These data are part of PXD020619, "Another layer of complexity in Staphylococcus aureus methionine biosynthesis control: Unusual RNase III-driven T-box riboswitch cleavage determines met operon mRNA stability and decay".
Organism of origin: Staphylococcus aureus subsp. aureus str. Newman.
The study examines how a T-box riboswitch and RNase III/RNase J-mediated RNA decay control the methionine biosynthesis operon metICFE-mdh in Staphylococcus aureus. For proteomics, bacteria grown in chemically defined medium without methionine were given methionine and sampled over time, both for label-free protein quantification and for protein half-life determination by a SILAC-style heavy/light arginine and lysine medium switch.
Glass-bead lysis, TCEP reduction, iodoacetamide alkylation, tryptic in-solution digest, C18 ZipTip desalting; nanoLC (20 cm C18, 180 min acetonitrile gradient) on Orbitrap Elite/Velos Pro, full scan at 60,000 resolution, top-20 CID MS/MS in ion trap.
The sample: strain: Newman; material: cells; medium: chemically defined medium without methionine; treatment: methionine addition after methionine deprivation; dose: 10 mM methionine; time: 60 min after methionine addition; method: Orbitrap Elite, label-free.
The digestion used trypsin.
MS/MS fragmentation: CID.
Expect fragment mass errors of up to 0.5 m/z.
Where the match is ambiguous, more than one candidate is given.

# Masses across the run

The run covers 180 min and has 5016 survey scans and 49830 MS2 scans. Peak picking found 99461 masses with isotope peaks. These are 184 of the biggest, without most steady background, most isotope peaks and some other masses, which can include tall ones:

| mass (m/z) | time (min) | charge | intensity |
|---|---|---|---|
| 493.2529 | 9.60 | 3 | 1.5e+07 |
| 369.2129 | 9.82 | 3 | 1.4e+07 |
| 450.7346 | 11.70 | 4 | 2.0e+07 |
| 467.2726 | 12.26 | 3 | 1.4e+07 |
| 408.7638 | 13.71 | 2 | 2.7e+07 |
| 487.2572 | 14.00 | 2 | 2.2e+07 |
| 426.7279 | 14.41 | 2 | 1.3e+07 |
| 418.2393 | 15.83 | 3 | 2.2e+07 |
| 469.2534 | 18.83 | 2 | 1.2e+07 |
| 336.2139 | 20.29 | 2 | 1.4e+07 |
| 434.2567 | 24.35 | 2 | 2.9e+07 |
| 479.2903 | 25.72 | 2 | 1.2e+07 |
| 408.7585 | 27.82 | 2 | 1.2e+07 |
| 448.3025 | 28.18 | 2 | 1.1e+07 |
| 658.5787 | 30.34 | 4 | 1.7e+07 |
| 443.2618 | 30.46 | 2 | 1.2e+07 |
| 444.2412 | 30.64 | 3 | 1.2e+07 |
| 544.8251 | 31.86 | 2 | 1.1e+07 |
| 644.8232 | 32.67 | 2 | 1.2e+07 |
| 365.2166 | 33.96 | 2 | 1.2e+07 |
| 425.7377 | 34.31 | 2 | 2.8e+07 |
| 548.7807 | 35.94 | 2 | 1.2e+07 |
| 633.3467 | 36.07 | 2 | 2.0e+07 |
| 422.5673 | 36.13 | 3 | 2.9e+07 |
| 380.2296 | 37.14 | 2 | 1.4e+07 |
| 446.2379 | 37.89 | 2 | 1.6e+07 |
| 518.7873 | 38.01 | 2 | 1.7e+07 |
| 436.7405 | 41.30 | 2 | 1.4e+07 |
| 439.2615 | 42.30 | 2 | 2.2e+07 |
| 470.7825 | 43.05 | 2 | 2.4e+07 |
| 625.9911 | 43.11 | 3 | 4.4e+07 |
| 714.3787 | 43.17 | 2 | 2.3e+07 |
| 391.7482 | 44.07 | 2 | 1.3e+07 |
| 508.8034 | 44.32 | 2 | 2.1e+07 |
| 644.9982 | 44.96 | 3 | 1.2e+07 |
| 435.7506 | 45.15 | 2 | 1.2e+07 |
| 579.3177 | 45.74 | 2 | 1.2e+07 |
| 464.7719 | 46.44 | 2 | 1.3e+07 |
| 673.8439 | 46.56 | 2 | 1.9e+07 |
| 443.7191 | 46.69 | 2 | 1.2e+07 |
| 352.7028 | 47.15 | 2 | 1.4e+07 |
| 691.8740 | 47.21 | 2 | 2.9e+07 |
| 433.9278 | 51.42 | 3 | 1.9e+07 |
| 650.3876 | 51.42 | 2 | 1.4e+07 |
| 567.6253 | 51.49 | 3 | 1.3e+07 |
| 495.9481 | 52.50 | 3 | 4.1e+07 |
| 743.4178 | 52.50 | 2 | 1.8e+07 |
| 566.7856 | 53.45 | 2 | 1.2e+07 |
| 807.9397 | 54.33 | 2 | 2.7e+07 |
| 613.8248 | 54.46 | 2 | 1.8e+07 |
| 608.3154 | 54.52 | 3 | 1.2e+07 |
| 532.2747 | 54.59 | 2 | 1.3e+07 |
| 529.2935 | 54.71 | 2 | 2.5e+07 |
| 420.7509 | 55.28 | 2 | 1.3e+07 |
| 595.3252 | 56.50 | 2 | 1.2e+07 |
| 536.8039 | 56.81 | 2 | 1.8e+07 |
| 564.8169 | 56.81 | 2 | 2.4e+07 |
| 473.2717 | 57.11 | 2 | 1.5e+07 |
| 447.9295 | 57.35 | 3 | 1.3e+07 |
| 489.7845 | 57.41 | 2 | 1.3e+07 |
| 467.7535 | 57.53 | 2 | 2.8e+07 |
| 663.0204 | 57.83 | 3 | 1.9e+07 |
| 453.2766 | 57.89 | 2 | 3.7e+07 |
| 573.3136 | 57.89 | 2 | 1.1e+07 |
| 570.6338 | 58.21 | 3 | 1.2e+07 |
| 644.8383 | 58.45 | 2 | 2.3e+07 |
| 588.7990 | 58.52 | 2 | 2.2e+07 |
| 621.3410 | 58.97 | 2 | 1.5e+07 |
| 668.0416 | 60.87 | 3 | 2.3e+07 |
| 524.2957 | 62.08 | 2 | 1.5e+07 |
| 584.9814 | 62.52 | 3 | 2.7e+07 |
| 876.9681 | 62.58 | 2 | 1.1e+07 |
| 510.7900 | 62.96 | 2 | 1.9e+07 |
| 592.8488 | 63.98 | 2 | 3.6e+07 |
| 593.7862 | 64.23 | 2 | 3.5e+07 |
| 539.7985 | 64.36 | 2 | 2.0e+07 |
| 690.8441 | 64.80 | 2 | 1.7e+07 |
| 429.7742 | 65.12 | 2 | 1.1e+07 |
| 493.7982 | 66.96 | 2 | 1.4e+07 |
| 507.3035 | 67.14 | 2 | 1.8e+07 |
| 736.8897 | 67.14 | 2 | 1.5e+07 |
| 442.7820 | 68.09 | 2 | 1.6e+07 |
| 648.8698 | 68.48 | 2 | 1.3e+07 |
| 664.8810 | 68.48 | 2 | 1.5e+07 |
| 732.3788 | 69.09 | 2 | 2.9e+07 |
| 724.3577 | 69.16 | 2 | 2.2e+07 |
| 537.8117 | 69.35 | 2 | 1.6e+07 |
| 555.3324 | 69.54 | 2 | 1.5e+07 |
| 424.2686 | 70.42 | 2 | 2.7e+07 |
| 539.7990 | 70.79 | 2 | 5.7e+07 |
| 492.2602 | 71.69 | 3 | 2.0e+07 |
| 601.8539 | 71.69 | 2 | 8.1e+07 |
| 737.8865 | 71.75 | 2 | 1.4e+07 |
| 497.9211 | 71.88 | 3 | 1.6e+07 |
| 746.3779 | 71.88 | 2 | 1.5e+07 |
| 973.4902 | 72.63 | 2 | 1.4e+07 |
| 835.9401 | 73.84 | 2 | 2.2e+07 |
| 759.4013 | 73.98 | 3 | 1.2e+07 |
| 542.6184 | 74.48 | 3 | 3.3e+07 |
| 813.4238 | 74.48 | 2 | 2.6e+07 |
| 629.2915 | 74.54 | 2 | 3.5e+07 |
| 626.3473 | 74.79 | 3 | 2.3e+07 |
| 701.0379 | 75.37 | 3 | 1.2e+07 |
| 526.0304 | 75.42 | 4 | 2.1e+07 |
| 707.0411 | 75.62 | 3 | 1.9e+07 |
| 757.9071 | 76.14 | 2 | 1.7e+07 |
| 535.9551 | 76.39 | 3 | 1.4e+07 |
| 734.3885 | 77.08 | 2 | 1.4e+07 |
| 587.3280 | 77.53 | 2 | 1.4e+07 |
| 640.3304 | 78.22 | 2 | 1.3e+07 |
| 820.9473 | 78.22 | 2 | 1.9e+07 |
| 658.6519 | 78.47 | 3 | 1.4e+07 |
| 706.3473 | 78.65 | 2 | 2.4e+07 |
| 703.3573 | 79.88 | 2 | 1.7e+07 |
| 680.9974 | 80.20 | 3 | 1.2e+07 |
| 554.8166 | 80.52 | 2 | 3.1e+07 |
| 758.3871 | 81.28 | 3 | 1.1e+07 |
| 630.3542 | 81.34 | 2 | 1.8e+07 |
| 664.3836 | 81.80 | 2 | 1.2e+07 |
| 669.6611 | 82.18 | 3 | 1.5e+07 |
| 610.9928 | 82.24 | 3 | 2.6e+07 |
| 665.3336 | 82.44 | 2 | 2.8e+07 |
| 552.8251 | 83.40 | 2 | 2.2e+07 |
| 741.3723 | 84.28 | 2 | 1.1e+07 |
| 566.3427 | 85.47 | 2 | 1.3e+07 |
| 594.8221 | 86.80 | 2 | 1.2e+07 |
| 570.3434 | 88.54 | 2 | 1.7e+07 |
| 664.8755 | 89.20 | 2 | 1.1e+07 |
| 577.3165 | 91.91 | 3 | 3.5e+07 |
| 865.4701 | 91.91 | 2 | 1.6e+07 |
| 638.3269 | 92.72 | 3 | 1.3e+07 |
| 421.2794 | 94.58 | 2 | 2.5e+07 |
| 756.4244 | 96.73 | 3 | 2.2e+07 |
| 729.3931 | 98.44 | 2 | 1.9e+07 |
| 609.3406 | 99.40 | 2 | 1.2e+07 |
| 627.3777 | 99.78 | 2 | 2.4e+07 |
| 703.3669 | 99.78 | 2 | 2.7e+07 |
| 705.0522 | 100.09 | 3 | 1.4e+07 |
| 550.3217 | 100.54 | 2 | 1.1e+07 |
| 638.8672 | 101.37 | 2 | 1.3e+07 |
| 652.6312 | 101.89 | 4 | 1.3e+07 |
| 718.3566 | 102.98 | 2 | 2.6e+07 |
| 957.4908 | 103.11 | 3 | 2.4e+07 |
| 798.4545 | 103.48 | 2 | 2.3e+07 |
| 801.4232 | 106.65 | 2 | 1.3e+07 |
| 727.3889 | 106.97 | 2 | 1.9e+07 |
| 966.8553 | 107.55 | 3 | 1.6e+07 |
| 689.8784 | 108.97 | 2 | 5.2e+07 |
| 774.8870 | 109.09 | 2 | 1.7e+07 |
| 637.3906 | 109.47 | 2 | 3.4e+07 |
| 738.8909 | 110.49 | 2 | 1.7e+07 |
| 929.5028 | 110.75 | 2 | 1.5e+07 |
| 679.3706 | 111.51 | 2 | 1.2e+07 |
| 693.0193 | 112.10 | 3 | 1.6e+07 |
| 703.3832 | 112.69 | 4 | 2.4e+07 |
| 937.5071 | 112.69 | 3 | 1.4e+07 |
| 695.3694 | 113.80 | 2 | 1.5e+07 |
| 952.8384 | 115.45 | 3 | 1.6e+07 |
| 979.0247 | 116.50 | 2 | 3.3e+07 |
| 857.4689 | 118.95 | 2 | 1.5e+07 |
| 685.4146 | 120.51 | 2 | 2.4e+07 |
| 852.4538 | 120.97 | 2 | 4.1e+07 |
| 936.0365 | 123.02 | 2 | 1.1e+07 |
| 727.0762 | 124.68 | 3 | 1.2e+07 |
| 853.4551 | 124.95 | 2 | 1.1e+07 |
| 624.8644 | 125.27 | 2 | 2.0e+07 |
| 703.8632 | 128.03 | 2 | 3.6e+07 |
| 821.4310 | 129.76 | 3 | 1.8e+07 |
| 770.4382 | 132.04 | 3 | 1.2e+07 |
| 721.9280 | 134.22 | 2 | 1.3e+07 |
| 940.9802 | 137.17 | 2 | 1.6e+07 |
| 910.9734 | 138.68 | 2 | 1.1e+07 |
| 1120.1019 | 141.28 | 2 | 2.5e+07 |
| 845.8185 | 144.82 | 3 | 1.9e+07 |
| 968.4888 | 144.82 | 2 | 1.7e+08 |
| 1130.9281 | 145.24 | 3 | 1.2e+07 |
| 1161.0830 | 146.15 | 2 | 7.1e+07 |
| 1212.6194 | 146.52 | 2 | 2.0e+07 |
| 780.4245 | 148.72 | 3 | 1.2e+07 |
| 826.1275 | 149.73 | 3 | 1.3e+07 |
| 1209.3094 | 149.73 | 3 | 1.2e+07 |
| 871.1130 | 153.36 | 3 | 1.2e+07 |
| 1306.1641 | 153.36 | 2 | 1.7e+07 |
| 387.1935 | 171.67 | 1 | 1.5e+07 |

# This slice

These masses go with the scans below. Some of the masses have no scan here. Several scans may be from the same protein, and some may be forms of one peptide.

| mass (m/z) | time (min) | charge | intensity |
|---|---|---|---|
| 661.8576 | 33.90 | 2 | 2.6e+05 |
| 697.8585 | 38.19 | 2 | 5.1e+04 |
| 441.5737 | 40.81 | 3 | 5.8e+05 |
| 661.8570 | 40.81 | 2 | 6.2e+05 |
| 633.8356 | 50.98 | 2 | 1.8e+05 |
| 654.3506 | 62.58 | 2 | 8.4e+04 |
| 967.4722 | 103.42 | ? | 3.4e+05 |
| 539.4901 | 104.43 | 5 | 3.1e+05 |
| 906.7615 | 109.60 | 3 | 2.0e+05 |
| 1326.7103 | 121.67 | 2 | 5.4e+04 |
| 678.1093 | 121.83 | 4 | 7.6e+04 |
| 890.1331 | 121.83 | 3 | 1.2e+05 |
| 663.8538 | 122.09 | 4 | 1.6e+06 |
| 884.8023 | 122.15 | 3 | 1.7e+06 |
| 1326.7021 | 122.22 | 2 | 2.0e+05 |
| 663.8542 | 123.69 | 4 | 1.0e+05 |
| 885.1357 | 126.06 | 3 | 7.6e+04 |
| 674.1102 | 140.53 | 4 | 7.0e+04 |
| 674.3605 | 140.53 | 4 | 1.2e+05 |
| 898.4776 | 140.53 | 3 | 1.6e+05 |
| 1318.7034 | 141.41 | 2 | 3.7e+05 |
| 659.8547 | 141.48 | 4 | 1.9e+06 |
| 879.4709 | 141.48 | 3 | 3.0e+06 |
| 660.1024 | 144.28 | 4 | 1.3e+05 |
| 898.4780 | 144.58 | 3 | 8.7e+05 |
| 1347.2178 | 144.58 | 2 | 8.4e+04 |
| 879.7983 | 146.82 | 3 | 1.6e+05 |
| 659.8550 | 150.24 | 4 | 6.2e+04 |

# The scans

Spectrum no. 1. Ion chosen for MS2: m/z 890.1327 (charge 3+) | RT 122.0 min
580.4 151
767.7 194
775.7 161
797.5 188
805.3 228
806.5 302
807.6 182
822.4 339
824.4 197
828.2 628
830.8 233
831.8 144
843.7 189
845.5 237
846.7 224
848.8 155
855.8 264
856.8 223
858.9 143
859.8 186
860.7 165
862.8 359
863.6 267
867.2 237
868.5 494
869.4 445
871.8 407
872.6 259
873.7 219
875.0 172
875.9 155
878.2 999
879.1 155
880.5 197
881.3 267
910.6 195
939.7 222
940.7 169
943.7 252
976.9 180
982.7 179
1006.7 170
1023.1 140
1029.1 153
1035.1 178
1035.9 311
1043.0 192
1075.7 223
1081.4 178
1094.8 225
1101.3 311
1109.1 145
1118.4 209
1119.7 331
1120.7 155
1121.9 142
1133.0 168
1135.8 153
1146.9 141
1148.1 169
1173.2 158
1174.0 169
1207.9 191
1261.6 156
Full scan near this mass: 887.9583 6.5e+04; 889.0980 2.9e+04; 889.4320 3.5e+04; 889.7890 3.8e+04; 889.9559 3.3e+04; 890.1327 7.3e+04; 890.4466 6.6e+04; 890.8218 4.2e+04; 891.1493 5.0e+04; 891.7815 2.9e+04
Fragment assignments: y7 (830.8) | y8 (943.7) | y13^2+ (775.7) | y20^2+ (1174.0) | b5 (580.4) | b7 (806.5) | b9 (1006.7) | b10 (1119.7) | b7 isotope (807.6) | y7 isotope (831.8) | b10 isotope (1120.7)
Proposed peptides:
1. ANHEQIIEAIKEM[+31.9898]SVLELNDLVK - 85%

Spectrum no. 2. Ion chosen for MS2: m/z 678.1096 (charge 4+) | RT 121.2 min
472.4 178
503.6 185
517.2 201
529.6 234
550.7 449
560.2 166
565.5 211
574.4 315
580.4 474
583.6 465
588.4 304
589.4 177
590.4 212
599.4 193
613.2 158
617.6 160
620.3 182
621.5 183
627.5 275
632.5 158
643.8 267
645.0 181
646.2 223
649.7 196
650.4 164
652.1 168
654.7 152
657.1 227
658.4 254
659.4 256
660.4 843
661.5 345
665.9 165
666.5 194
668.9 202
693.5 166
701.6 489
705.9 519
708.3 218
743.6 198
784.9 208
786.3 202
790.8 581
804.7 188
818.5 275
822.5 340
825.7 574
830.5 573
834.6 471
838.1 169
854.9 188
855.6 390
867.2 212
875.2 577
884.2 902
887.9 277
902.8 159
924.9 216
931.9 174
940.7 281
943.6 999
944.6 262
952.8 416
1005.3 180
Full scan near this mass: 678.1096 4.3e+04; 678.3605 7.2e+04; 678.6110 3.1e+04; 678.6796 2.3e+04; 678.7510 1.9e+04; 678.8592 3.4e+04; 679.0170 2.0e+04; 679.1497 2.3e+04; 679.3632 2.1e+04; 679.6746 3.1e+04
Against scan 1, the neutral mass is about 41.03 Da heavier. Shared peaks include scan 1's b5, y7 and y8.
Fragment assignments: y5 (588.4) | y6 (701.6) | y7 (830.5) | y8 (943.6) | y16^2+ (952.8) | b5 (580.4) | b6 (693.5) | b14^2+ (834.6) | b15^2+ (884.2) | b16^2+ (940.7) | b17^2+ (1005.3) | y8 isotope (944.6)
Proposed peptides:
1. ANHEQIIEAIK[+57.0215]EM[+15.9949]SVLELNDLVK - 50%
2. ANHEQIIEAIKE[+57.0215]M[+15.9949]SVLELNDLVK - 20%

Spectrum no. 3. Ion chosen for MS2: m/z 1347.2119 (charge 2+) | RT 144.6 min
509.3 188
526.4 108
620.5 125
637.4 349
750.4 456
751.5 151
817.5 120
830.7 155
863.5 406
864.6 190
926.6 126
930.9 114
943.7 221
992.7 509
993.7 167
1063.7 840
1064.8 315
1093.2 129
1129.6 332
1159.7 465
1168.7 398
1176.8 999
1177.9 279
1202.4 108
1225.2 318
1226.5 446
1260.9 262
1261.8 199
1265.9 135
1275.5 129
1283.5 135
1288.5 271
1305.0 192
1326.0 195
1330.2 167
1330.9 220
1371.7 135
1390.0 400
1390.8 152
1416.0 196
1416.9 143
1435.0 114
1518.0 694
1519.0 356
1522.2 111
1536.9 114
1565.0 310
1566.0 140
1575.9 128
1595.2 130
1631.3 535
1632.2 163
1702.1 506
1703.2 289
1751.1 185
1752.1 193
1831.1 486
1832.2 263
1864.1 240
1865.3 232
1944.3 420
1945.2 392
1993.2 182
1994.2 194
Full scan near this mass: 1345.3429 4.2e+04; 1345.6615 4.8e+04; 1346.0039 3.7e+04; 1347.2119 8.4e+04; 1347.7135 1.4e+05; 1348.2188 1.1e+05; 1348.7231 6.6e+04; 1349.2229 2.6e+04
Fragment assignments: y7 (830.7) | y8 (943.7) | y10 (1129.6) | y11 (1260.9) | y12 (1390.0) | y13 (1518.0) | y15 (1702.1) | y16 (1831.1) | y17 (1944.3) | y19^2+ (1093.2) | y21^2+ (1226.5) | y22^2+ (1283.5) | b4 (509.3) | b5 (637.4) | b6 (750.4) | b7 (863.5) | b8 (992.7) | b9 (1063.7) | b10 (1176.8) | b13 (1565.0) | b15 (1751.1) | b16 (1864.1) | b17 (1993.2) | b5-NH3 (620.5) | b10-NH3 (1159.7) | b12-H2O (1416.0) | b6 isotope (751.5) | b7 isotope (864.6) | b8 isotope (993.7) | b9 isotope (1064.8) | b10 isotope (1177.9) | y11 isotope (1261.8) | y12 isotope (1390.8) | y13 isotope (1519.0) | b13 isotope (1566.0) | y15 isotope (1703.2) | b15 isotope (1752.1) | y16 isotope (1832.2) | b16 isotope (1865.3) | y17 isotope (1945.2) | b17 isotope (1994.2)
Proposed peptides:
1. [+57.0215]-ANHEQIIEAIKEMSVLELNDLVK - 40%
2. ANH[+57.0215]EQIIEAIKEMSVLELNDLVK - 25%
3. ANHE[+57.0215]QIIEAIKEMSVLELNDLVK - 5%

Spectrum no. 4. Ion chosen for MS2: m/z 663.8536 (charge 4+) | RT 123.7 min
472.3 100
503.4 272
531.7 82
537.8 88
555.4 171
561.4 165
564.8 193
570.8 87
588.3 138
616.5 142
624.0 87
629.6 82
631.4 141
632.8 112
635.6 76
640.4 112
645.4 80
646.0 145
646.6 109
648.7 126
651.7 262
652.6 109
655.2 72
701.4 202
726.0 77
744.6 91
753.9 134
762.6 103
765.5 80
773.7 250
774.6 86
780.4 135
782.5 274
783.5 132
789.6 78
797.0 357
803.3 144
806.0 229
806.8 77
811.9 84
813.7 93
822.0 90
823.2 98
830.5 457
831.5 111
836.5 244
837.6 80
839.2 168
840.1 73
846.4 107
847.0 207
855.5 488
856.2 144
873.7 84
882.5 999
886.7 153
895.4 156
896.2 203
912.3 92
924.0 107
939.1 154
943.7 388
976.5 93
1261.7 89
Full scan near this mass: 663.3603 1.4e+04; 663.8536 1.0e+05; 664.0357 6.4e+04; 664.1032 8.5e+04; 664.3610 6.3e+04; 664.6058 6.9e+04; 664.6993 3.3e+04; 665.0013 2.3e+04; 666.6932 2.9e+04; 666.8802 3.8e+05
Fragment assignments: y5 (588.3) | y6 (701.4) | y7 (830.5) | y8 (943.7) | y16^2+ (924.0) | b13^2+ (762.6) | b14^2+ (806.0) | b15^2+ (855.5) | b16^2+ (912.3) | b17^2+ (976.5) | b20^3+ (765.5) | b7-NH3 (789.6) | b14-H2O^2+ (797.0) | y7 isotope (831.5)
Proposed peptides:
1. ANHEQIIEAIKEM[+15.9949]SVLELNDLVK - 99%

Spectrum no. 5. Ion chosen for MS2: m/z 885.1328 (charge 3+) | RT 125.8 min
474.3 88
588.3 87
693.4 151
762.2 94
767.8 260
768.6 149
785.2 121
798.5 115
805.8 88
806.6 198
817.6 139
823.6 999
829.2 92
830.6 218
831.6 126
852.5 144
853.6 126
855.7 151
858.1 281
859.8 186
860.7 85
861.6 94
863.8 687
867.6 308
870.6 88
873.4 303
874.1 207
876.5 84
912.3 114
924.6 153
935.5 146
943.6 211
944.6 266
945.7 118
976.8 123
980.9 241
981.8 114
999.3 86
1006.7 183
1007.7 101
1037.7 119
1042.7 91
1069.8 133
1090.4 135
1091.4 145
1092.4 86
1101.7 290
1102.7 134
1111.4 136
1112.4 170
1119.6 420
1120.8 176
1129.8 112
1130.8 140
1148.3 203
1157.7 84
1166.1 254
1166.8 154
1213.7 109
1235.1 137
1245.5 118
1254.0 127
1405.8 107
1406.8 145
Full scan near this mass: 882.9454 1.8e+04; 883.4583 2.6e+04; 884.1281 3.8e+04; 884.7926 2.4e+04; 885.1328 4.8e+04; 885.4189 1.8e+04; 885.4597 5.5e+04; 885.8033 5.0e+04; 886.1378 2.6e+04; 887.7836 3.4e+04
Relative to scan 4, the neutral mass is about 0.99 Da heavier. Recurring here: scan 4's b15^2+, b16^2+ and b17^2+.
Fragment assignments: y4 (474.3) | y8 (944.6) | y10 (1130.8) | y12 (1406.8) | y16^2+ (924.6) | y18^2+ (1037.7) | y21^3+ (823.6) | b6 (693.4) | b8 (935.5) | b9 (1006.7) | b10 (1119.6) | b15^2+ (855.7) | b16^2+ (912.3) | b17^2+ (976.8) | b20^2+ (1148.3) | y19^2+ or b10-H2O (1101.7) | y8 isotope (945.7) | b9 isotope (1007.7) | b10 isotope (1120.8)
Proposed peptides:
1. ANHEQIIEAIKEM[+15.9949]SVLELN[+0.9840]DLVK - 55%

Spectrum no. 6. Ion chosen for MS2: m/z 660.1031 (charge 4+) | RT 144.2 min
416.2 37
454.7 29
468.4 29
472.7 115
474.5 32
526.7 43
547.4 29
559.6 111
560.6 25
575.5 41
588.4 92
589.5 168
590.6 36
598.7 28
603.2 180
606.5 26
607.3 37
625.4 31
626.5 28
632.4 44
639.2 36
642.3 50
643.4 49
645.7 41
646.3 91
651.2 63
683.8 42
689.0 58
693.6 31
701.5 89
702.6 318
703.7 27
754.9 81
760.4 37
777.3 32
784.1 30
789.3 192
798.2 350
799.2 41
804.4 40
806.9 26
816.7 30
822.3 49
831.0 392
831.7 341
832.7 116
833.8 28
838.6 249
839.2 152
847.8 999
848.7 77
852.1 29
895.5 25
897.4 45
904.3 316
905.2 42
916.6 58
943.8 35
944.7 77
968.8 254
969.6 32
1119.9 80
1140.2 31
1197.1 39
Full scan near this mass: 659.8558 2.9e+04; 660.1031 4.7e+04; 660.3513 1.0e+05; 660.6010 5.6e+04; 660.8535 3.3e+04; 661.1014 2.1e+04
Against scan 4, the neutral mass is about 15.00 Da lighter. Shifted by that mass, divided by the ion's charge: scan 4's b14^2+ to 798.2, b15^2+ to 847.8, b16^2+ to 904.3, b17^2+ to 968.8.
Fragment assignments: y4 (474.5) | y5 (589.5) | y6 (702.6) | y7 (831.7) | y8 (944.7) | y14^2+ (816.7) | y15^2+ (852.1) | b10 (1119.9) | b12^2+ (689.0) | b14^2+ (798.2) | b15^2+ (847.8) | b16^2+ (904.3) | b16^3+ (603.2) | b17^2+ (968.8) | b17^3+ (646.3) | b20^2+ (1140.2) | b14-H2O^2+ (789.3) | b15-H2O^2+ (838.6) | y5 isotope (590.6) | y6 isotope (703.7) | y7 isotope (832.7)
Proposed peptides:
1. ANHEQIIEAIKEMSVLELN[+0.9840]DLVK - 80%

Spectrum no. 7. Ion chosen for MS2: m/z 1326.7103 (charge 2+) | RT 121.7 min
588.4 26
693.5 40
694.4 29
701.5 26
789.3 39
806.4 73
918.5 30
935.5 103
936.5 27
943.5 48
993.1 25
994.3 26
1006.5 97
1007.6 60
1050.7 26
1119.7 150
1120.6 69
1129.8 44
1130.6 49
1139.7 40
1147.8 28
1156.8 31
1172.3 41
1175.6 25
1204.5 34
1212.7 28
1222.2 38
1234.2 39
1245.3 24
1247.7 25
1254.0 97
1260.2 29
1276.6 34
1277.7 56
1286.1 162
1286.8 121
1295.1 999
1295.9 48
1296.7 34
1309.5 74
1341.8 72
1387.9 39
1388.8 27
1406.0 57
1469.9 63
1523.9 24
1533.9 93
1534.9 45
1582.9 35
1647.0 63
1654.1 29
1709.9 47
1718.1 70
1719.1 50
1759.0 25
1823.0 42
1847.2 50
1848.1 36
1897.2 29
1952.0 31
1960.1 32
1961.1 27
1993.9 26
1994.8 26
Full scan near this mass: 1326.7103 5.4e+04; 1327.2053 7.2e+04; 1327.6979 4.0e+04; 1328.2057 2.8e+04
The same neutral mass as scan 4, at another charge, but 2 min earlier. Shared peaks include scan 4's y5, y6 and y8.
Fragment assignments: y5 (588.4) | y6 (701.5) | y8 (943.5) | y10 (1129.8) | y11 (1276.6) | y13 (1533.9) | y14 (1647.0) | y15 (1718.1) | y16 (1847.2) | y17 (1960.1) | b6 (693.5) | b7 (806.4) | b8 (935.5) | b9 (1006.5) | b10 (1119.7) | b11 (1247.7) | b13 (1523.9) | b15 (1709.9) | b16 (1823.0) | b17 (1952.0) | b22^2+ (1254.0) | y12-H2O (1387.9) | b7-NH3 (789.3) | b8-NH3 (918.5) | a14 (1582.9) | b8 isotope (936.5) | b9 isotope (1007.6) | b10 isotope (1120.6) | y13 isotope (1534.9) | y15 isotope (1719.1) | y16 isotope (1848.1) | y17 isotope (1961.1)
Proposed peptides:
1. ANHEQIIEAIKEM[+15.9949]SVLELNDLVK - 90%

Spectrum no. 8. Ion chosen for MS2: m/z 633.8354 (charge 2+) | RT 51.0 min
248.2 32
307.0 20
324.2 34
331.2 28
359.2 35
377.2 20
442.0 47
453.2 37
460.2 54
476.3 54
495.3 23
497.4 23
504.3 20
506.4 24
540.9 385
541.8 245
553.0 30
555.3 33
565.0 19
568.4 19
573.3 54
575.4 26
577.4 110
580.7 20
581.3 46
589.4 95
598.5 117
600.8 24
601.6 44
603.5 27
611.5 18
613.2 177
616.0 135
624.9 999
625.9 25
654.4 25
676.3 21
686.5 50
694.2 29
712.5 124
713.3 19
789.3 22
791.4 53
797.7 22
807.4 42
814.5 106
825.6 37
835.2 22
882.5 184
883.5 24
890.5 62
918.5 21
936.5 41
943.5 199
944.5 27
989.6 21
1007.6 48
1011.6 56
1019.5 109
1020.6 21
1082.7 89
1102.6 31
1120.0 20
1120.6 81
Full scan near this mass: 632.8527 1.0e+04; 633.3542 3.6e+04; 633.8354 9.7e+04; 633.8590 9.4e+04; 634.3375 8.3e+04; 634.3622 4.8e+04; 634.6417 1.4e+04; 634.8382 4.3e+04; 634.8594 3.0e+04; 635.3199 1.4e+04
Fragment assignments: y3 (331.2) | y4 (460.2) | y5 (573.3) | y6 (686.5) | y7 (814.5) | y8 (943.5) | y9^2+ (540.9) | y10^2+ (598.5) | b3 (324.2) | b4 (453.2) | b5 (581.3) | b6 (694.2) | b7 (807.4) | b8 (936.5) | b9 (1007.6) | b10 (1120.6) | y10-H2O^2+ (589.4) | b3-NH3 (307.0) | b6-H2O (676.3) | b8-H2O (918.5) | b9-H2O (989.6) | b10-H2O (1102.6) | precursor-H2O^2+ (624.9) | y8 isotope (944.5)
Proposed peptides:
1. AN[+0.9840]HEQIIEAIK - 98%

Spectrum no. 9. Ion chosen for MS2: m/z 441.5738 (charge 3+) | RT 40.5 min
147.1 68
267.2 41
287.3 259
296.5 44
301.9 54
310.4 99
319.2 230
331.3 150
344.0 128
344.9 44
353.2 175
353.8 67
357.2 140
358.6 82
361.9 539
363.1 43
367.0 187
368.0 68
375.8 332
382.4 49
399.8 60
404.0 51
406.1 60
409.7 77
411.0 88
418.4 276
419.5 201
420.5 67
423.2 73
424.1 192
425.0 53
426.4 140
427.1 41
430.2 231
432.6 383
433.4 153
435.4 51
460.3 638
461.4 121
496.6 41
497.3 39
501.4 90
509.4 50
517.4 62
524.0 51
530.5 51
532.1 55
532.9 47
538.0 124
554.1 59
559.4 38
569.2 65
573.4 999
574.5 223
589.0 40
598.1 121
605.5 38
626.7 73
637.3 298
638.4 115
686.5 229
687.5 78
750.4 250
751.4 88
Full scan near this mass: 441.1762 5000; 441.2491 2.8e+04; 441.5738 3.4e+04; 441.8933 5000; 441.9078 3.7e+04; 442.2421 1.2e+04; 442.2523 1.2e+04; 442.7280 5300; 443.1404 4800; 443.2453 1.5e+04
Compared with scan 8, the neutral mass is about 56.04 Da heavier. Shared peaks include that scan's y3, y4, y5 and y6. Shifted by that mass: scan 8's b4 to 509.4, b5 to 637.3, b6 to 750.4.
Fragment assignments: y1 (147.1) | y3 (331.3) | y4 (460.3) | y5 (573.4) | y5^2+ (287.3) | y6 (686.5) | y6^2+ (344.0) | b4 (509.4) | b5 (637.3) | b5^2+ (319.2) | b6 (750.4) | b6^2+ (375.8) | b7^2+ (432.6) | b10^2+ (589.0) | b5-H2O^2+ (310.4) | y4 isotope (461.4) | y5 isotope (574.5) | b5 isotope (638.4) | y6 isotope (687.5) | b6 isotope (751.4)
Proposed peptides:
1. ANH[+57.0215]EQIIEAIK - 65%
2. ANHE[+57.0215]QIIEAIK - 5%
3. [+57.0215]-ANHEQIIEAIK - 5%

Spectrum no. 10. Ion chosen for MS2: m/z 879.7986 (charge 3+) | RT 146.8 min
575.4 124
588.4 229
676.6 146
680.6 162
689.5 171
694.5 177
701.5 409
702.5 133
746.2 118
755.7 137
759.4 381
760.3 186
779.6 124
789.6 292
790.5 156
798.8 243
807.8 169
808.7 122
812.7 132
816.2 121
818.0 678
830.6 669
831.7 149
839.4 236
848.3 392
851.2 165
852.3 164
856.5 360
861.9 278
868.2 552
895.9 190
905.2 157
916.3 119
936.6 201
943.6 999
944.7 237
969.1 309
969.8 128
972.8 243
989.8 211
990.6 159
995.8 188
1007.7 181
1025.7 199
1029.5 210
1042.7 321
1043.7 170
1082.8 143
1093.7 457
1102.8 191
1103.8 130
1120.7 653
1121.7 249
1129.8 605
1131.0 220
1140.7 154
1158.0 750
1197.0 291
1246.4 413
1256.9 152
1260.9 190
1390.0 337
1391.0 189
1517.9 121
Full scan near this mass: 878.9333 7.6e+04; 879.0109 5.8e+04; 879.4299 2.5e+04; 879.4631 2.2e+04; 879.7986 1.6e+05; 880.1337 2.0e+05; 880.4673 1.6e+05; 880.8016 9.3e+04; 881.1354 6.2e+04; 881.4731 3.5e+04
Relative to scan 8, the neutral mass is about 1370.72 Da heavier. Shared peaks include scan 8's b6, b8, b9 and b10.
Fragment assignments: y5 (588.4) | y6 (701.5) | y7 (830.6) | y8 (943.6) | y9 (1042.7) | y10 (1129.8) | y11 (1260.9) | y13 (1517.9) | y13^2+ (759.4) | y14^2+ (816.2) | y16^2+ (916.3) | y17^2+ (972.8) | y19^2+ (1093.7) | y20^2+ (1158.0) | y22^3+ (856.5) | b6 (694.5) | b8 (936.6) | b9 (1007.7) | b10 (1120.7) | b12^2+ (689.5) | b15^2+ (848.3) | b17^2+ (969.1) | b19^2+ (1082.8) | b21^2+ (1197.0) | b22^2+ (1246.4) | b13-H2O^2+ (746.2) | b12-H2O^2+ or y18-H2O^3+ (680.6) | b14-H2O^2+ or b7-H2O (789.6) | b18^2+ or y9-NH3 (1025.7) | y6 isotope (702.5) | y7 isotope (831.7) | y8 isotope (944.7) | y9 isotope (1043.7) | b10 isotope (1121.7)
Proposed peptides:
1. ANHEQ[+0.9840]IIEAIKEMSVLELNDLVK - 80%
2. AN[+0.9840]HEQIIEAIKEMSVLELNDLVK - 5%

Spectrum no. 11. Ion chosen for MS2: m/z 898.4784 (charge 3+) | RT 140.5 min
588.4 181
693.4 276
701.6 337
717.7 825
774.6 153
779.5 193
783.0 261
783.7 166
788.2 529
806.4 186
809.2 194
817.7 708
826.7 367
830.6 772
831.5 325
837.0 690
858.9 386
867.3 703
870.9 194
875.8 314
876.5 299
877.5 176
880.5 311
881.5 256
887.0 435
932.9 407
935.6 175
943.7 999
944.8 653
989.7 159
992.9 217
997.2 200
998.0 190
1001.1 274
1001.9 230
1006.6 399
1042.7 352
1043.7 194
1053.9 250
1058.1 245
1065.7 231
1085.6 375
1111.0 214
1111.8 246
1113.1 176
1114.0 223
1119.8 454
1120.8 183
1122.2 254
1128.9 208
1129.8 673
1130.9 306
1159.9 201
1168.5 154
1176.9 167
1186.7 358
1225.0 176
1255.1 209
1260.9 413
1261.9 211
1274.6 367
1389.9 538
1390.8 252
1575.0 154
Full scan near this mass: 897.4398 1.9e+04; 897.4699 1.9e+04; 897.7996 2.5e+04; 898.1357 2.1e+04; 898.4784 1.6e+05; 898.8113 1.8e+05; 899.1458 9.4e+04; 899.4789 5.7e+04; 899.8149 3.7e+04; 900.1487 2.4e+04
Relative to scan 1, the neutral mass is about 25.04 Da heavier. Recurring here: that scan's b7, b9, b10, y7 and y8. Moved by the same mass, divided by the ion's charge: scan 1's y13^2+ to 788.2.
Fragment assignments: y5 (588.4) | y6 (701.6) | y7 (830.6) | y8 (943.7) | y9 (1042.7) | y10 (1129.8) | y11 (1260.9) | y12 (1389.9) | y13 (1575.0) | y13^2+ (788.2) | y15^2+ (880.5) | y17^2+ (1001.1) | y18^2+ (1058.1) | y21^2+ (1255.1) | y21^3+ (837.0) | b6 (693.4) | b7 (806.4) | b8 (935.6) | b9 (1006.6) | b10 (1119.8) | b12^2+ (717.7) | b13^2+ (783.0) | b14^2+ (826.7) | b16^2+ (932.9) | b17^2+ (997.2) | b18^2+ (1053.9) | b19^2+ (1111.0) | b20^2+ (1168.5) | b21^2+ (1225.0) | b22^2+ (1274.6) | y10-H2O (1111.8) | b9-NH3 (989.7) | y7 isotope (831.5) | y9 isotope (1043.7) | b10 isotope (1120.8) | y10 isotope (1130.9) | y11 isotope (1261.9) | y12 isotope (1390.8)
Proposed peptides:
1. ANHEQIIEAIK[+57.0215]EMSVLELNDLVK - 70%
2. ANHEQIIEAIKE[+57.0215]MSVLELNDLVK - 15%

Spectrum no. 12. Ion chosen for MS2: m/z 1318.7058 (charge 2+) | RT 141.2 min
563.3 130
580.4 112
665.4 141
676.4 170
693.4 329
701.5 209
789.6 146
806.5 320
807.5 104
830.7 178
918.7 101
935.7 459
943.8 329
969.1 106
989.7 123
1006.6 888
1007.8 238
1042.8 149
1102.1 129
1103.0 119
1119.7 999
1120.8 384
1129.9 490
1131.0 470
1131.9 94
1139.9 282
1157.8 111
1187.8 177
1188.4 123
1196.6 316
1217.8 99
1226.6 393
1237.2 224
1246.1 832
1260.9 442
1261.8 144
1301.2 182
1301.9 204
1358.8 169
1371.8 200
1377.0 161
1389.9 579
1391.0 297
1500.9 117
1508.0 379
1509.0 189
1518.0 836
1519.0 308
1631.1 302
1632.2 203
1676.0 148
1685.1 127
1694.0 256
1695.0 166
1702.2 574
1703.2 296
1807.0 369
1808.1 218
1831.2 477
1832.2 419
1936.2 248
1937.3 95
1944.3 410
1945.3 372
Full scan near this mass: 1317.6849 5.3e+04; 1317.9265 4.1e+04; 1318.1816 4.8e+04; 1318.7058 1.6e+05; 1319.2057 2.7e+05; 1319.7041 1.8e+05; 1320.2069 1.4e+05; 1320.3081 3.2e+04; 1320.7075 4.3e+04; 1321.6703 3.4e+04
Relative to scan 4, this peptide measures about 15.99 Da lighter. Recurring here: that scan's y6, y7 and y8.
Fragment assignments: y6 (701.5) | y7 (830.7) | y8 (943.8) | y9 (1042.8) | y10 (1129.9) | y11 (1260.9) | y12 (1389.9) | y13 (1518.0) | y14 (1631.1) | y15 (1702.2) | y16 (1831.2) | y17 (1944.3) | y20^2+ (1157.8) | y21^2+ (1226.6) | b5 (580.4) | b6 (693.4) | b7 (806.5) | b8 (935.7) | b9 (1006.6) | b10 (1119.7) | b12 (1377.0) | b13 (1508.0) | b15 (1694.0) | b16 (1807.0) | b17 (1936.2) | b20^2+ (1139.9) | b22^2+ (1246.1) | y12-H2O (1371.8) | y13-NH3 (1500.9) | y15-NH3 (1685.1) | b5-NH3 (563.3) | b6-NH3 (676.4) | b7-NH3 (789.6) | b8-NH3 (918.7) | b9-NH3 (989.7) | b15-H2O (1676.0) | a6 (665.4) | b7 isotope (807.5) | b9 isotope (1007.8) | b10 isotope (1120.8) | y11 isotope (1261.8) | y12 isotope (1391.0) | b13 isotope (1509.0) | y13 isotope (1519.0) | y14 isotope (1632.2) | b15 isotope (1695.0) | y15 isotope (1703.2) | b16 isotope (1808.1) | y16 isotope (1832.2) | b17 isotope (1937.3) | y17 isotope (1945.3)
Proposed peptides:
1. ANHEQIIEAIKEMSVLELNDLVK - 99%

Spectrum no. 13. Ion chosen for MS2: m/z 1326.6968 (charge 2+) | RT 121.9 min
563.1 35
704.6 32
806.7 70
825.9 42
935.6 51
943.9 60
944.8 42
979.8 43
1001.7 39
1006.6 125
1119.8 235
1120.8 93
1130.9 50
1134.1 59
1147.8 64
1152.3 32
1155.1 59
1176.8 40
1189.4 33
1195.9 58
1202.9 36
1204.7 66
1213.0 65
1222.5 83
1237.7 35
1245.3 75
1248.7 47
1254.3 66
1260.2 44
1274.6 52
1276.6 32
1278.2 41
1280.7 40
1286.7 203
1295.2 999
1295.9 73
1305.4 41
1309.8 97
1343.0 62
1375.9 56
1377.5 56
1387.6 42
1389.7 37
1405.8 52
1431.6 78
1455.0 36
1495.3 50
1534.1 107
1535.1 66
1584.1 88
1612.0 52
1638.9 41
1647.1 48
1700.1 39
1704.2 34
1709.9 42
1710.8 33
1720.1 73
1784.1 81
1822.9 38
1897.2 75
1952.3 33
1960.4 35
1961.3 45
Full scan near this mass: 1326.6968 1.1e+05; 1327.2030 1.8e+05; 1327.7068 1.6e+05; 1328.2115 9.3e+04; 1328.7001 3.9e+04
The same precursor as scan 7 and at about the same time. Recurring here: that scan's b7, b8, b9, b10, b15, b17, y13 and y14.
Fragment assignments: y13 (1534.1) | y14 (1647.1) | b7 (806.7) | b8 (935.6) | b9 (1006.6) | b10 (1119.8) | b15 (1709.9) | b17 (1952.3) | y15-H2O (1700.1) | b10 isotope (1120.8) | y13 isotope (1535.1) | b15 isotope (1710.8)
Proposed peptides:
1. ANHEQIIEAIKEM[+15.9949]SVLELNDLVK - 99%

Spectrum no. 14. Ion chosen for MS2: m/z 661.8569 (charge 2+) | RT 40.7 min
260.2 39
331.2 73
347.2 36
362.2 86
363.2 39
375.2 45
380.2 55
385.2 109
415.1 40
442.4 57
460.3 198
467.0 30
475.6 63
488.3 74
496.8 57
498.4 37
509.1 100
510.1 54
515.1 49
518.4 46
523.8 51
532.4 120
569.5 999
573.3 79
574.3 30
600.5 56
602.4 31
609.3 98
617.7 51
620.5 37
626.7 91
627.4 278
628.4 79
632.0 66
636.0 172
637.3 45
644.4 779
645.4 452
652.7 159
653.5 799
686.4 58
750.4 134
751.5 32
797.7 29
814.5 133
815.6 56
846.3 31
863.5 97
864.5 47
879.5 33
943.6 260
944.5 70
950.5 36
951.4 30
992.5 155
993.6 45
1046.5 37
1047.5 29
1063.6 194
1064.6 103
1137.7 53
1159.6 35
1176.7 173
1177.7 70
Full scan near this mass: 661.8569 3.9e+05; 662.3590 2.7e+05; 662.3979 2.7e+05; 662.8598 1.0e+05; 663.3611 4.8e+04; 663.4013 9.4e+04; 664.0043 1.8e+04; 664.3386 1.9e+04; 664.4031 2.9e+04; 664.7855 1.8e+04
Relative to scan 8, this peptide measures about 56.04 Da heavier. Shared peaks include scan 8's y3, y4, y5, y6, y7 and y8. Shifted by that mass: that scan's b3 to 380.2, b4 to 509.1, b5 to 637.3, b6 to 750.4, b7 to 863.5.
Fragment assignments: y2 (260.2) | y3 (331.2) | y4 (460.3) | y5 (573.3) | y6 (686.4) | y7 (814.5) | y8 (943.6) | y9 (1137.7) | y9^2+ (569.5) | y10^2+ (626.7) | b3 (380.2) | b4 (509.1) | b5 (637.3) | b6 (750.4) | b7 (863.5) | b8 (992.5) | b9 (1063.6) | b9^2+ (532.4) | b10 (1176.7) | b3-H2O (362.2) | b9-NH3 (1046.5) | b10-NH3 (1159.6) | a5 (609.3) | precursor-H2O^2+ (652.7) | y5 isotope (574.3) | b6 isotope (751.5) | y7 isotope (815.6) | b7 isotope (864.5) | y8 isotope (944.5) | b8 isotope (993.6) | b9-NH3 isotope (1047.5) | b9 isotope (1064.6) | b10 isotope (1177.7)
Proposed peptides:
1. ANH[+57.0215]EQIIEAIK - 90%

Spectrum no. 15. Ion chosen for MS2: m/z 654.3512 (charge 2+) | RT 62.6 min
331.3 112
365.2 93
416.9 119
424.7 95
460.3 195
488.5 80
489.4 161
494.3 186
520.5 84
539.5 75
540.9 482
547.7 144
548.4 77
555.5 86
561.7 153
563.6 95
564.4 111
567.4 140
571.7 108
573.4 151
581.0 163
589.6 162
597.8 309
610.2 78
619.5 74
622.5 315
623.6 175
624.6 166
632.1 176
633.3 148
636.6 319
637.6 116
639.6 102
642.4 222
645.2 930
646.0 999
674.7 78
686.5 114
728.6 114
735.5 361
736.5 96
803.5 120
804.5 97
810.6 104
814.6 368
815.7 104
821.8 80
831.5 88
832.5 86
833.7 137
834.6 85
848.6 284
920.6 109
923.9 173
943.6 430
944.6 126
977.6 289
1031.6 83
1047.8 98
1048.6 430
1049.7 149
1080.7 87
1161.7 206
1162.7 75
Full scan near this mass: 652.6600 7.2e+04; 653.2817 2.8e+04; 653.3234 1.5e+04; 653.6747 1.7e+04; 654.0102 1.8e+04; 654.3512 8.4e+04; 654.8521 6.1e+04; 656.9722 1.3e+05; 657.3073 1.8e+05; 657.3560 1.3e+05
Compared with scan 14, the neutral mass is about 15.01 Da lighter. The peaks in common include scan 14's y3, y4, y5, y6, y7 and y8. Moved by the same mass: that scan's b3 to 365.2, b4 to 494.3, b5 to 622.5, b6 to 735.5, b7 to 848.6.
Fragment assignments: y3 (331.3) | y4 (460.3) | y5 (573.4) | y6 (686.5) | y7 (814.6) | y8 (943.6) | y9 (1080.7) | y9^2+ (540.9) | y10^2+ (597.8) | b3 (365.2) | b4 (494.3) | b5 (622.5) | b6 (735.5) | b7 (848.6) | b8 (977.6) | b9 (1048.6) | b10 (1161.7) | b7-NH3 (831.5) | b9-NH3 (1031.6) | precursor-H2O^2+ (645.2) | b6 isotope (736.5) | y7 isotope (815.7) | y8 isotope (944.6) | b9 isotope (1049.7) | b10 isotope (1162.7)
Proposed peptides:
1. [+42.0106]-ANHEQIIEAIK - 99%

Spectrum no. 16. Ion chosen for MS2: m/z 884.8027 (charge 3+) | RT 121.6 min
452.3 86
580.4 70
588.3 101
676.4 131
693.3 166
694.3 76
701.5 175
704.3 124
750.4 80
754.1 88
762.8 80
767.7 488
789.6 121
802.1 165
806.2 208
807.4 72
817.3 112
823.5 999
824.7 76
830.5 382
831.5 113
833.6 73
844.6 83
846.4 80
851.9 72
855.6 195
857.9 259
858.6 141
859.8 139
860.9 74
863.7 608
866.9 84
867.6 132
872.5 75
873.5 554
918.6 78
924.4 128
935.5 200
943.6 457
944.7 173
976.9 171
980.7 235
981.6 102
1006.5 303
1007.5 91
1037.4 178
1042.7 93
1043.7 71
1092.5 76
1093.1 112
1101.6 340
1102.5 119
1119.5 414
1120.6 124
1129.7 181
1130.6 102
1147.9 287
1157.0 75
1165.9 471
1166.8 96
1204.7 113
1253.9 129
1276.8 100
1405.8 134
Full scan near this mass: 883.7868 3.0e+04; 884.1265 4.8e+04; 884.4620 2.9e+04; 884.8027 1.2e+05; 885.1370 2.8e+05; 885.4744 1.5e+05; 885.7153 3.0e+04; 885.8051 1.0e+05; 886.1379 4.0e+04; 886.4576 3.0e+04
Same neutral mass as scan 4, at another charge, but 2 min earlier. The peaks in common include that scan's b14^2+, b15^2+, y5, y6, y7, y8 and y16^2+.
Fragment assignments: y5 (588.3) | y6 (701.5) | y7 (830.5) | y8 (943.6) | y9 (1042.7) | y10 (1129.7) | y11 (1276.8) | y12 (1405.8) | y13^2+ (767.7) | y16^2+ (924.4) | y17^2+ (980.7) | y18^2+ (1037.4) | y20^2+ (1165.9) | b4 (452.3) | b5 (580.4) | b6 (693.3) | b8 (935.5) | b9 (1006.5) | b10 (1119.5) | b14^2+ (806.2) | b15^2+ (855.6) | b20^2+ (1147.9) | b22^2+ (1253.9) | b6-NH3 (676.4) | b8-NH3 (918.6) | b15-H2O^2+ (846.4) | y21^3+ or y14^2+ (823.5) | y19^2+ or b10-H2O (1101.6) | b6 isotope (694.3) | y7 isotope (831.5) | y8 isotope (944.7) | b9 isotope (1007.5) | y9 isotope (1043.7) | b10 isotope (1120.6) | y10 isotope (1130.6)
Proposed peptides:
1. ANHEQIIEAIKEM[+15.9949]SVLELNDLVK - 99%

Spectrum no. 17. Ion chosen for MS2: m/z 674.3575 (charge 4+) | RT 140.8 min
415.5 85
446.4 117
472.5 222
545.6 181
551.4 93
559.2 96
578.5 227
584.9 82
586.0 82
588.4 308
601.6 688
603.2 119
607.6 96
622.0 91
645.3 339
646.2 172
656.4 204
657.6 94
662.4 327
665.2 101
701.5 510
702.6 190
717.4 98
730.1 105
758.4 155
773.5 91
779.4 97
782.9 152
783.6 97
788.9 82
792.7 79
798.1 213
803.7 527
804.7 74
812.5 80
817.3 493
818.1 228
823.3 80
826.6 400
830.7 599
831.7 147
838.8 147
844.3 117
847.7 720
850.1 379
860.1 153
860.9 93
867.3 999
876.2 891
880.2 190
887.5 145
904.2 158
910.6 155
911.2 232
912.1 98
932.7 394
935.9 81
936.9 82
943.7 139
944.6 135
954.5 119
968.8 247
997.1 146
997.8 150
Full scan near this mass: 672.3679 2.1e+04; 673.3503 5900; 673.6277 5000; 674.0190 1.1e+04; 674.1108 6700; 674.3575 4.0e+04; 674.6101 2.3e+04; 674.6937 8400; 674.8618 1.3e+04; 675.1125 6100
Relative to scan 7, the neutral mass is about 41.99 Da heavier. The peaks in common include that scan's y5, y6 and y8.
Fragment assignments: y5 (588.4) | y6 (701.5) | y7 (830.7) | y8 (943.7) | y21^3+ (823.3) | b11^2+ (645.3) | b13^2+ (783.6) | b17^2+ (997.8) | y7-H2O (812.5) | b6-H2O (717.4) | y6 isotope (702.6) | y7 isotope (831.7)
Proposed peptides:
1. [+42.0106]-ANHEQIIEAIKEM[+15.9949]SVLELNDLVK - 75%
2. ANHEQIIEAIK[+42.0106]EM[+15.9949]SVLELNDLVK - 20%

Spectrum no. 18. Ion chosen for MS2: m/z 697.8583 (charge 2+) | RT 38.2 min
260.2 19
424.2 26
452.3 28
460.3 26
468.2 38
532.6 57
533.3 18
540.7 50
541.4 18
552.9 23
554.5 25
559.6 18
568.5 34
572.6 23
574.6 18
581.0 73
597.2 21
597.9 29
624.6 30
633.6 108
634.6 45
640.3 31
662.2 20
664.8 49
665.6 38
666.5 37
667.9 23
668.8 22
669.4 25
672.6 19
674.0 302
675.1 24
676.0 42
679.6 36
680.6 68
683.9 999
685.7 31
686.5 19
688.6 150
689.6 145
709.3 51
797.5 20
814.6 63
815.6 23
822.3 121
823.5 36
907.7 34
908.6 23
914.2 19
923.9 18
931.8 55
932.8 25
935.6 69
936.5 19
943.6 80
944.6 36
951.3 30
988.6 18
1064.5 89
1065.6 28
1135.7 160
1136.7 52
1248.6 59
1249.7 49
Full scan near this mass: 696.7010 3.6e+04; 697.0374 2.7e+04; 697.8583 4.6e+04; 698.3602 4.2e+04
Fragment assignments: none
Proposed peptides: no peptide assigned

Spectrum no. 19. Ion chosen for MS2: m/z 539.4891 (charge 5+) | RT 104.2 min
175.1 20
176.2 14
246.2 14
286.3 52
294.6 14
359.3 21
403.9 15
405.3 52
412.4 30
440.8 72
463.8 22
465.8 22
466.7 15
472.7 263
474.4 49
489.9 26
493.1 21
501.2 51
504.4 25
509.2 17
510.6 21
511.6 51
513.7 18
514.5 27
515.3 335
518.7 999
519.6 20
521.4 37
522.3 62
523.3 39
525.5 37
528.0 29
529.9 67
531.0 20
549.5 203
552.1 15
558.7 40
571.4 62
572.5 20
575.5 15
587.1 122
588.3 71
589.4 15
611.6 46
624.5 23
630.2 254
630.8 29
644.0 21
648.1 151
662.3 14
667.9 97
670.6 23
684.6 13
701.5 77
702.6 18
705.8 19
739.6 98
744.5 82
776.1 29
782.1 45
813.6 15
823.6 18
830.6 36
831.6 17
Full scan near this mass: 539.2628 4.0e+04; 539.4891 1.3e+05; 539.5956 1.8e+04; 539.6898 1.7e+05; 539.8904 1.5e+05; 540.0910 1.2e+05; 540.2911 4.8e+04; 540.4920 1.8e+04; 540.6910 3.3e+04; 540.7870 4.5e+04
Against scan 16, the neutral mass is about 41.02 Da heavier. Shared peaks include that scan's y5, y6 and y7.
Fragment assignments: y3 (359.3) | y4 (474.4) | y5 (588.3) | y6 (701.5) | y7 (830.6) | y5-NH3 (571.4) | y8^2+ or b12-H2O^3+ (472.7) | y5-NH3 isotope (572.5) | y5 isotope (589.4) | y6 isotope (702.6) | y7 isotope (831.6)
Proposed peptides:
1. [+57.0215]-ANHEQIIEAIKEMSVLELNDLVK - 55%
2. ANH[+57.0215]EQIIEAIKEMSVLELNDLVK - 10%

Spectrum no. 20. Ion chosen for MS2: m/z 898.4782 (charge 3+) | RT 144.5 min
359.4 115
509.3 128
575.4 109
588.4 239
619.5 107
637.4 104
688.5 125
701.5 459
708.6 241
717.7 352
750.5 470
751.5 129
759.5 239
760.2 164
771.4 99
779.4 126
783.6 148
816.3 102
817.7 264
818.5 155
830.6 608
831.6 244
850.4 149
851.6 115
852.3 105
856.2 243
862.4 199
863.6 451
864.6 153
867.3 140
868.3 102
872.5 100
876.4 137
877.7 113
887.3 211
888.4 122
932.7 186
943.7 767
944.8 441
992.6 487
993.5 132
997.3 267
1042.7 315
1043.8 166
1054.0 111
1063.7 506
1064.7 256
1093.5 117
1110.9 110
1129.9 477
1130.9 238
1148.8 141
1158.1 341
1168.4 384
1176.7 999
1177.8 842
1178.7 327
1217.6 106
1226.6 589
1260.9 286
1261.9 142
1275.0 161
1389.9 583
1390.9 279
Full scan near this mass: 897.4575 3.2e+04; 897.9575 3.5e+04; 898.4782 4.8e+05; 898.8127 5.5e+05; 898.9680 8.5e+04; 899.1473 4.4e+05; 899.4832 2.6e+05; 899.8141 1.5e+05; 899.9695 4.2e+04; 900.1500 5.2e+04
Fragment assignments: y3 (359.4) | y5 (588.4) | y6 (701.5) | y7 (830.6) | y8 (943.7) | y9 (1042.7) | y10 (1129.9) | y11 (1260.9) | y12 (1389.9) | y13^2+ (759.5) | y14^2+ (816.3) | y19^2+ (1093.5) | y20^2+ (1158.1) | y21^2+ (1226.6) | y22^3+ (856.2) | b4 (509.3) | b5 (637.4) | b6 (750.5) | b7 (863.6) | b8 (992.6) | b9 (1063.7) | b10 (1176.7) | b12^2+ (717.7) | b15^2+ (876.4) | b16^2+ (932.7) | b17^2+ (997.3) | b18^2+ (1054.0) | b19^2+ (1110.9) | b20^2+ (1168.4) | b12-H2O^2+ (708.6) | b14-H2O^2+ (817.7) | y20-H2O^2+ or a10 (1148.8) | b6 isotope (751.5) | y7 isotope (831.6) | b7 isotope (864.6) | y8 isotope (944.8) | b8 isotope (993.5) | y9 isotope (1043.8) | b9 isotope (1064.7) | y10 isotope (1130.9) | b10 isotope (1177.8) | y11 isotope (1261.9) | y12 isotope (1390.9)
Proposed peptides:
1. [+57.0215]-ANHEQIIEAIKEMSVLELNDLVK - 35%
2. ANH[+57.0215]EQIIEAIKEMSVLELNDLVK - 25%

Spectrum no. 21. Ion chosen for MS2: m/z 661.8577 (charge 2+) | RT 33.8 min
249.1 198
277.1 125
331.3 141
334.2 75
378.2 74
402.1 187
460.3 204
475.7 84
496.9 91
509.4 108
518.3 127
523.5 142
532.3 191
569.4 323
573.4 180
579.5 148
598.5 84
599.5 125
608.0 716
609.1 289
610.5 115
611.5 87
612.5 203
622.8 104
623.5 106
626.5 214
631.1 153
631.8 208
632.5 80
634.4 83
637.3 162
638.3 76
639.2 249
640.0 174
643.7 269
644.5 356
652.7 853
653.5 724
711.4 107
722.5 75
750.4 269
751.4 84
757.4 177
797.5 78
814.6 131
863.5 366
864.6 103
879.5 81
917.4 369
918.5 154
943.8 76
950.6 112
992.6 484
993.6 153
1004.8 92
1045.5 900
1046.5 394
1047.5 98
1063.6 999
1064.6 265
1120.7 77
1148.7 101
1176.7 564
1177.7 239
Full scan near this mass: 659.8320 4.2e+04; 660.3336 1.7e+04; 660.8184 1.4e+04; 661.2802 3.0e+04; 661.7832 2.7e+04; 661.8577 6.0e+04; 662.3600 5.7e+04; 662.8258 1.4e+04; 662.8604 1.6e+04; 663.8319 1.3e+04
Fragment assignments: none
Proposed peptides: unknown

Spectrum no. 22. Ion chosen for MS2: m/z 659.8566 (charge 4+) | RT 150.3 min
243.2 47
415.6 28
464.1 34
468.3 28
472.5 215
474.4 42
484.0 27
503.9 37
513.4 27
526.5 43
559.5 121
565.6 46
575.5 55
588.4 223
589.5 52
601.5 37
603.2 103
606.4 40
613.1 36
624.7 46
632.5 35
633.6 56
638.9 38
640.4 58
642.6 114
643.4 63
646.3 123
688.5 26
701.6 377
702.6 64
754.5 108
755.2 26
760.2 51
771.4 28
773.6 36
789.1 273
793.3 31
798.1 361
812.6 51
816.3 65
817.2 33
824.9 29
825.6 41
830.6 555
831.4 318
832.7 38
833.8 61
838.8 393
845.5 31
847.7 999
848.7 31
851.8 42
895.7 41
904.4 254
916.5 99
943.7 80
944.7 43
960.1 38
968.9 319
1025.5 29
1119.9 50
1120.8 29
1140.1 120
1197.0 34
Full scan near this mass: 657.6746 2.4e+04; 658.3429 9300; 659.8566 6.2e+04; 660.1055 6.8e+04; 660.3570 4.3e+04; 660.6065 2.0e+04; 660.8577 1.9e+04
The same neutral mass as scan 12, in a different charge state, but 9 min later. Recurring here: that scan's y6, y7 and y8.
Fragment assignments: y4 (474.4) | y5 (588.4) | y6 (701.6) | y7 (830.6) | y8 (943.7) | y8^2+ (472.5) | y14^2+ (816.3) | y15^2+ (851.8) | y16^2+ (916.5) | b13^2+ (754.5) | b15^2+ (847.7) | b16^2+ (904.4) | b16^3+ (603.2) | b17^2+ (968.9) | b17^3+ (646.3) | b14-H2O^2+ (789.1) | b15-H2O^2+ (838.8) | b14^2+ or b21^3+ (798.1) | y5 isotope (589.5) | y6 isotope (702.6) | y8 isotope (944.7)
Proposed peptides:
1. ANHEQIIEAIKEMSVLELNDLVK - 99%

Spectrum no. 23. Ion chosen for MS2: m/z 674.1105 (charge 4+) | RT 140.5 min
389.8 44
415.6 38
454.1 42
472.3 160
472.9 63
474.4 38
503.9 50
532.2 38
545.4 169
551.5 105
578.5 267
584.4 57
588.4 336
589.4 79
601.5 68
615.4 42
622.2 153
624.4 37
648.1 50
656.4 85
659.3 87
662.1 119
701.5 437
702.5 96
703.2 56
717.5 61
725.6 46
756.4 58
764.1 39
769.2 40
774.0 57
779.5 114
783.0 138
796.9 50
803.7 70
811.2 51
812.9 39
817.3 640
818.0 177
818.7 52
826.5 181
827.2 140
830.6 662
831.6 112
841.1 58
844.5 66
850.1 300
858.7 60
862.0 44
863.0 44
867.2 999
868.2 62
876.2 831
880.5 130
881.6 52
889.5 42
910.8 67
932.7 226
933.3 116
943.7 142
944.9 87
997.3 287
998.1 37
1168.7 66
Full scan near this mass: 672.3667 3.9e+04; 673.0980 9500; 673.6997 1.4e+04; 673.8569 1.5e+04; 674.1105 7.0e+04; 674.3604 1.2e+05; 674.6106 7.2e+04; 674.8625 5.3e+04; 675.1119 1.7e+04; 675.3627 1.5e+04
Fragment assignments: y4 (474.4) | y5 (588.4) | y6 (701.5) | y7 (830.6) | y8 (943.7) | y8^2+ (472.3) | y14^2+ (844.5) | b12^2+ (717.5) | b13^2+ (783.0) | b14^2+ (826.5) | b15^2+ (876.2) | b16^2+ (932.7) | b17^2+ (997.3) | b22^3+ (850.1) | b15-H2O^2+ (867.2) | b14^3+ or b10-H2O^2+ (551.5) | y11-H2O^2+ or b16^3+ (622.2) | y5 isotope (589.4) | y6 isotope (702.5) | y7 isotope (831.6)
Proposed peptides:
1. ANHEQIIEAIKE[+57.0215]MSVLELNDLVK - 15%
2. ANHEQIIEAIK[+57.0215]EMSVLELNDLVK - 15%
3. [+57.0215]-ANHEQIIEAIKEMSVLELNDLVK - 15%
4. ANH[+57.0215]EQIIEAIKEMSVLELNDLVK - 10%

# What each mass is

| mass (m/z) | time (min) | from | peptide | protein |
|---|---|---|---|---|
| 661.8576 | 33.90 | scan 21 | not assigned | - |
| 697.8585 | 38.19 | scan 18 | not assigned | - |
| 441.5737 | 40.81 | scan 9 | ANH[+57.0215]EQIIEAIK (uncertain) | rplL, if the peptide is right |
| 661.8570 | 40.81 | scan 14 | ANH[+57.0215]EQIIEAIK | rplL |
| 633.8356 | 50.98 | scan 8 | AN[+0.9840]HEQIIEAIK | rplL |
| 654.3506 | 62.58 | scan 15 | [+42.0106]-ANHEQIIEAIK | rplL |
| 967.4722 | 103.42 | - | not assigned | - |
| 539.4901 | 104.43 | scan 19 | [+57.0215]-ANHEQIIEAIKEMSVLELNDLVK (uncertain) | rplL, if the peptide is right |
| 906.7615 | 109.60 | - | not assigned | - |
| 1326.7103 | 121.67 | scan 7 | ANHEQIIEAIKEM[+15.9949]SVLELNDLVK | rplL |
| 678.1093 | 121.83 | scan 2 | ANHEQIIEAIK[+57.0215]EM[+15.9949]SVLELNDLVK (uncertain) | rplL, if the peptide is right |
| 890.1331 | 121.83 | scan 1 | ANHEQIIEAIKEM[+31.9898]SVLELNDLVK | rplL |
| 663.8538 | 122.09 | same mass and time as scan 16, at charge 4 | ANHEQIIEAIKEM[+15.9949]SVLELNDLVK | rplL |
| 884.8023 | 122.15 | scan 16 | ANHEQIIEAIKEM[+15.9949]SVLELNDLVK | rplL |
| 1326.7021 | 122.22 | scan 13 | ANHEQIIEAIKEM[+15.9949]SVLELNDLVK | rplL |
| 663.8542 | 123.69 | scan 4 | ANHEQIIEAIKEM[+15.9949]SVLELNDLVK | rplL |
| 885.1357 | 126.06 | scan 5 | ANHEQIIEAIKEM[+15.9949]SVLELN[+0.9840]DLVK (uncertain) | rplL, if the peptide is right |
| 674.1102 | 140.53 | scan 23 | ANHEQIIEAIKE[+57.0215]MSVLELNDLVK (only a guess) | rplL, if the peptide is right |
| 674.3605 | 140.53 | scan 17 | [+42.0106]-ANHEQIIEAIKEM[+15.9949]SVLELNDLVK (site uncertain) | rplL |
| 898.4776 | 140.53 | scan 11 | ANHEQIIEAIK[+57.0215]EMSVLELNDLVK (site uncertain) | rplL |
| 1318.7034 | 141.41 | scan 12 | ANHEQIIEAIKEMSVLELNDLVK | rplL |
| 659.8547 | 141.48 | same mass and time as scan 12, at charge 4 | ANHEQIIEAIKEMSVLELNDLVK | rplL |
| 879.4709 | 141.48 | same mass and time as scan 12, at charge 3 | ANHEQIIEAIKEMSVLELNDLVK | rplL |
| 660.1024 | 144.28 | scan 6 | ANHEQIIEAIKEMSVLELN[+0.9840]DLVK (uncertain) | rplL, if the peptide is right |
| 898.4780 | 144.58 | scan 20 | [+57.0215]-ANHEQIIEAIKEMSVLELNDLVK (only a guess) | rplL, if the peptide is right |
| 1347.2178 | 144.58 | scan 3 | [+57.0215]-ANHEQIIEAIKEMSVLELNDLVK (only a guess) | rplL, if the peptide is right |
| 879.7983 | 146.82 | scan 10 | ANHEQ[+0.9840]IIEAIKEMSVLELNDLVK (site uncertain) | rplL |
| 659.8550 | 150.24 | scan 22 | ANHEQIIEAIKEMSVLELNDLVK | rplL |

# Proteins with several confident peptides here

- Scans 1, 4, 7, 8, 10, 11, 12, 13, 14, 15, 16, 17 and 22: 2 peptides of Large ribosomal subunit protein bL12 (rplL, A6QEJ2). These scans cover residues 2-24 of its 122 residues. Scans 2, 3, 5, 6, 9, 19, 20 and 23 may belong here too.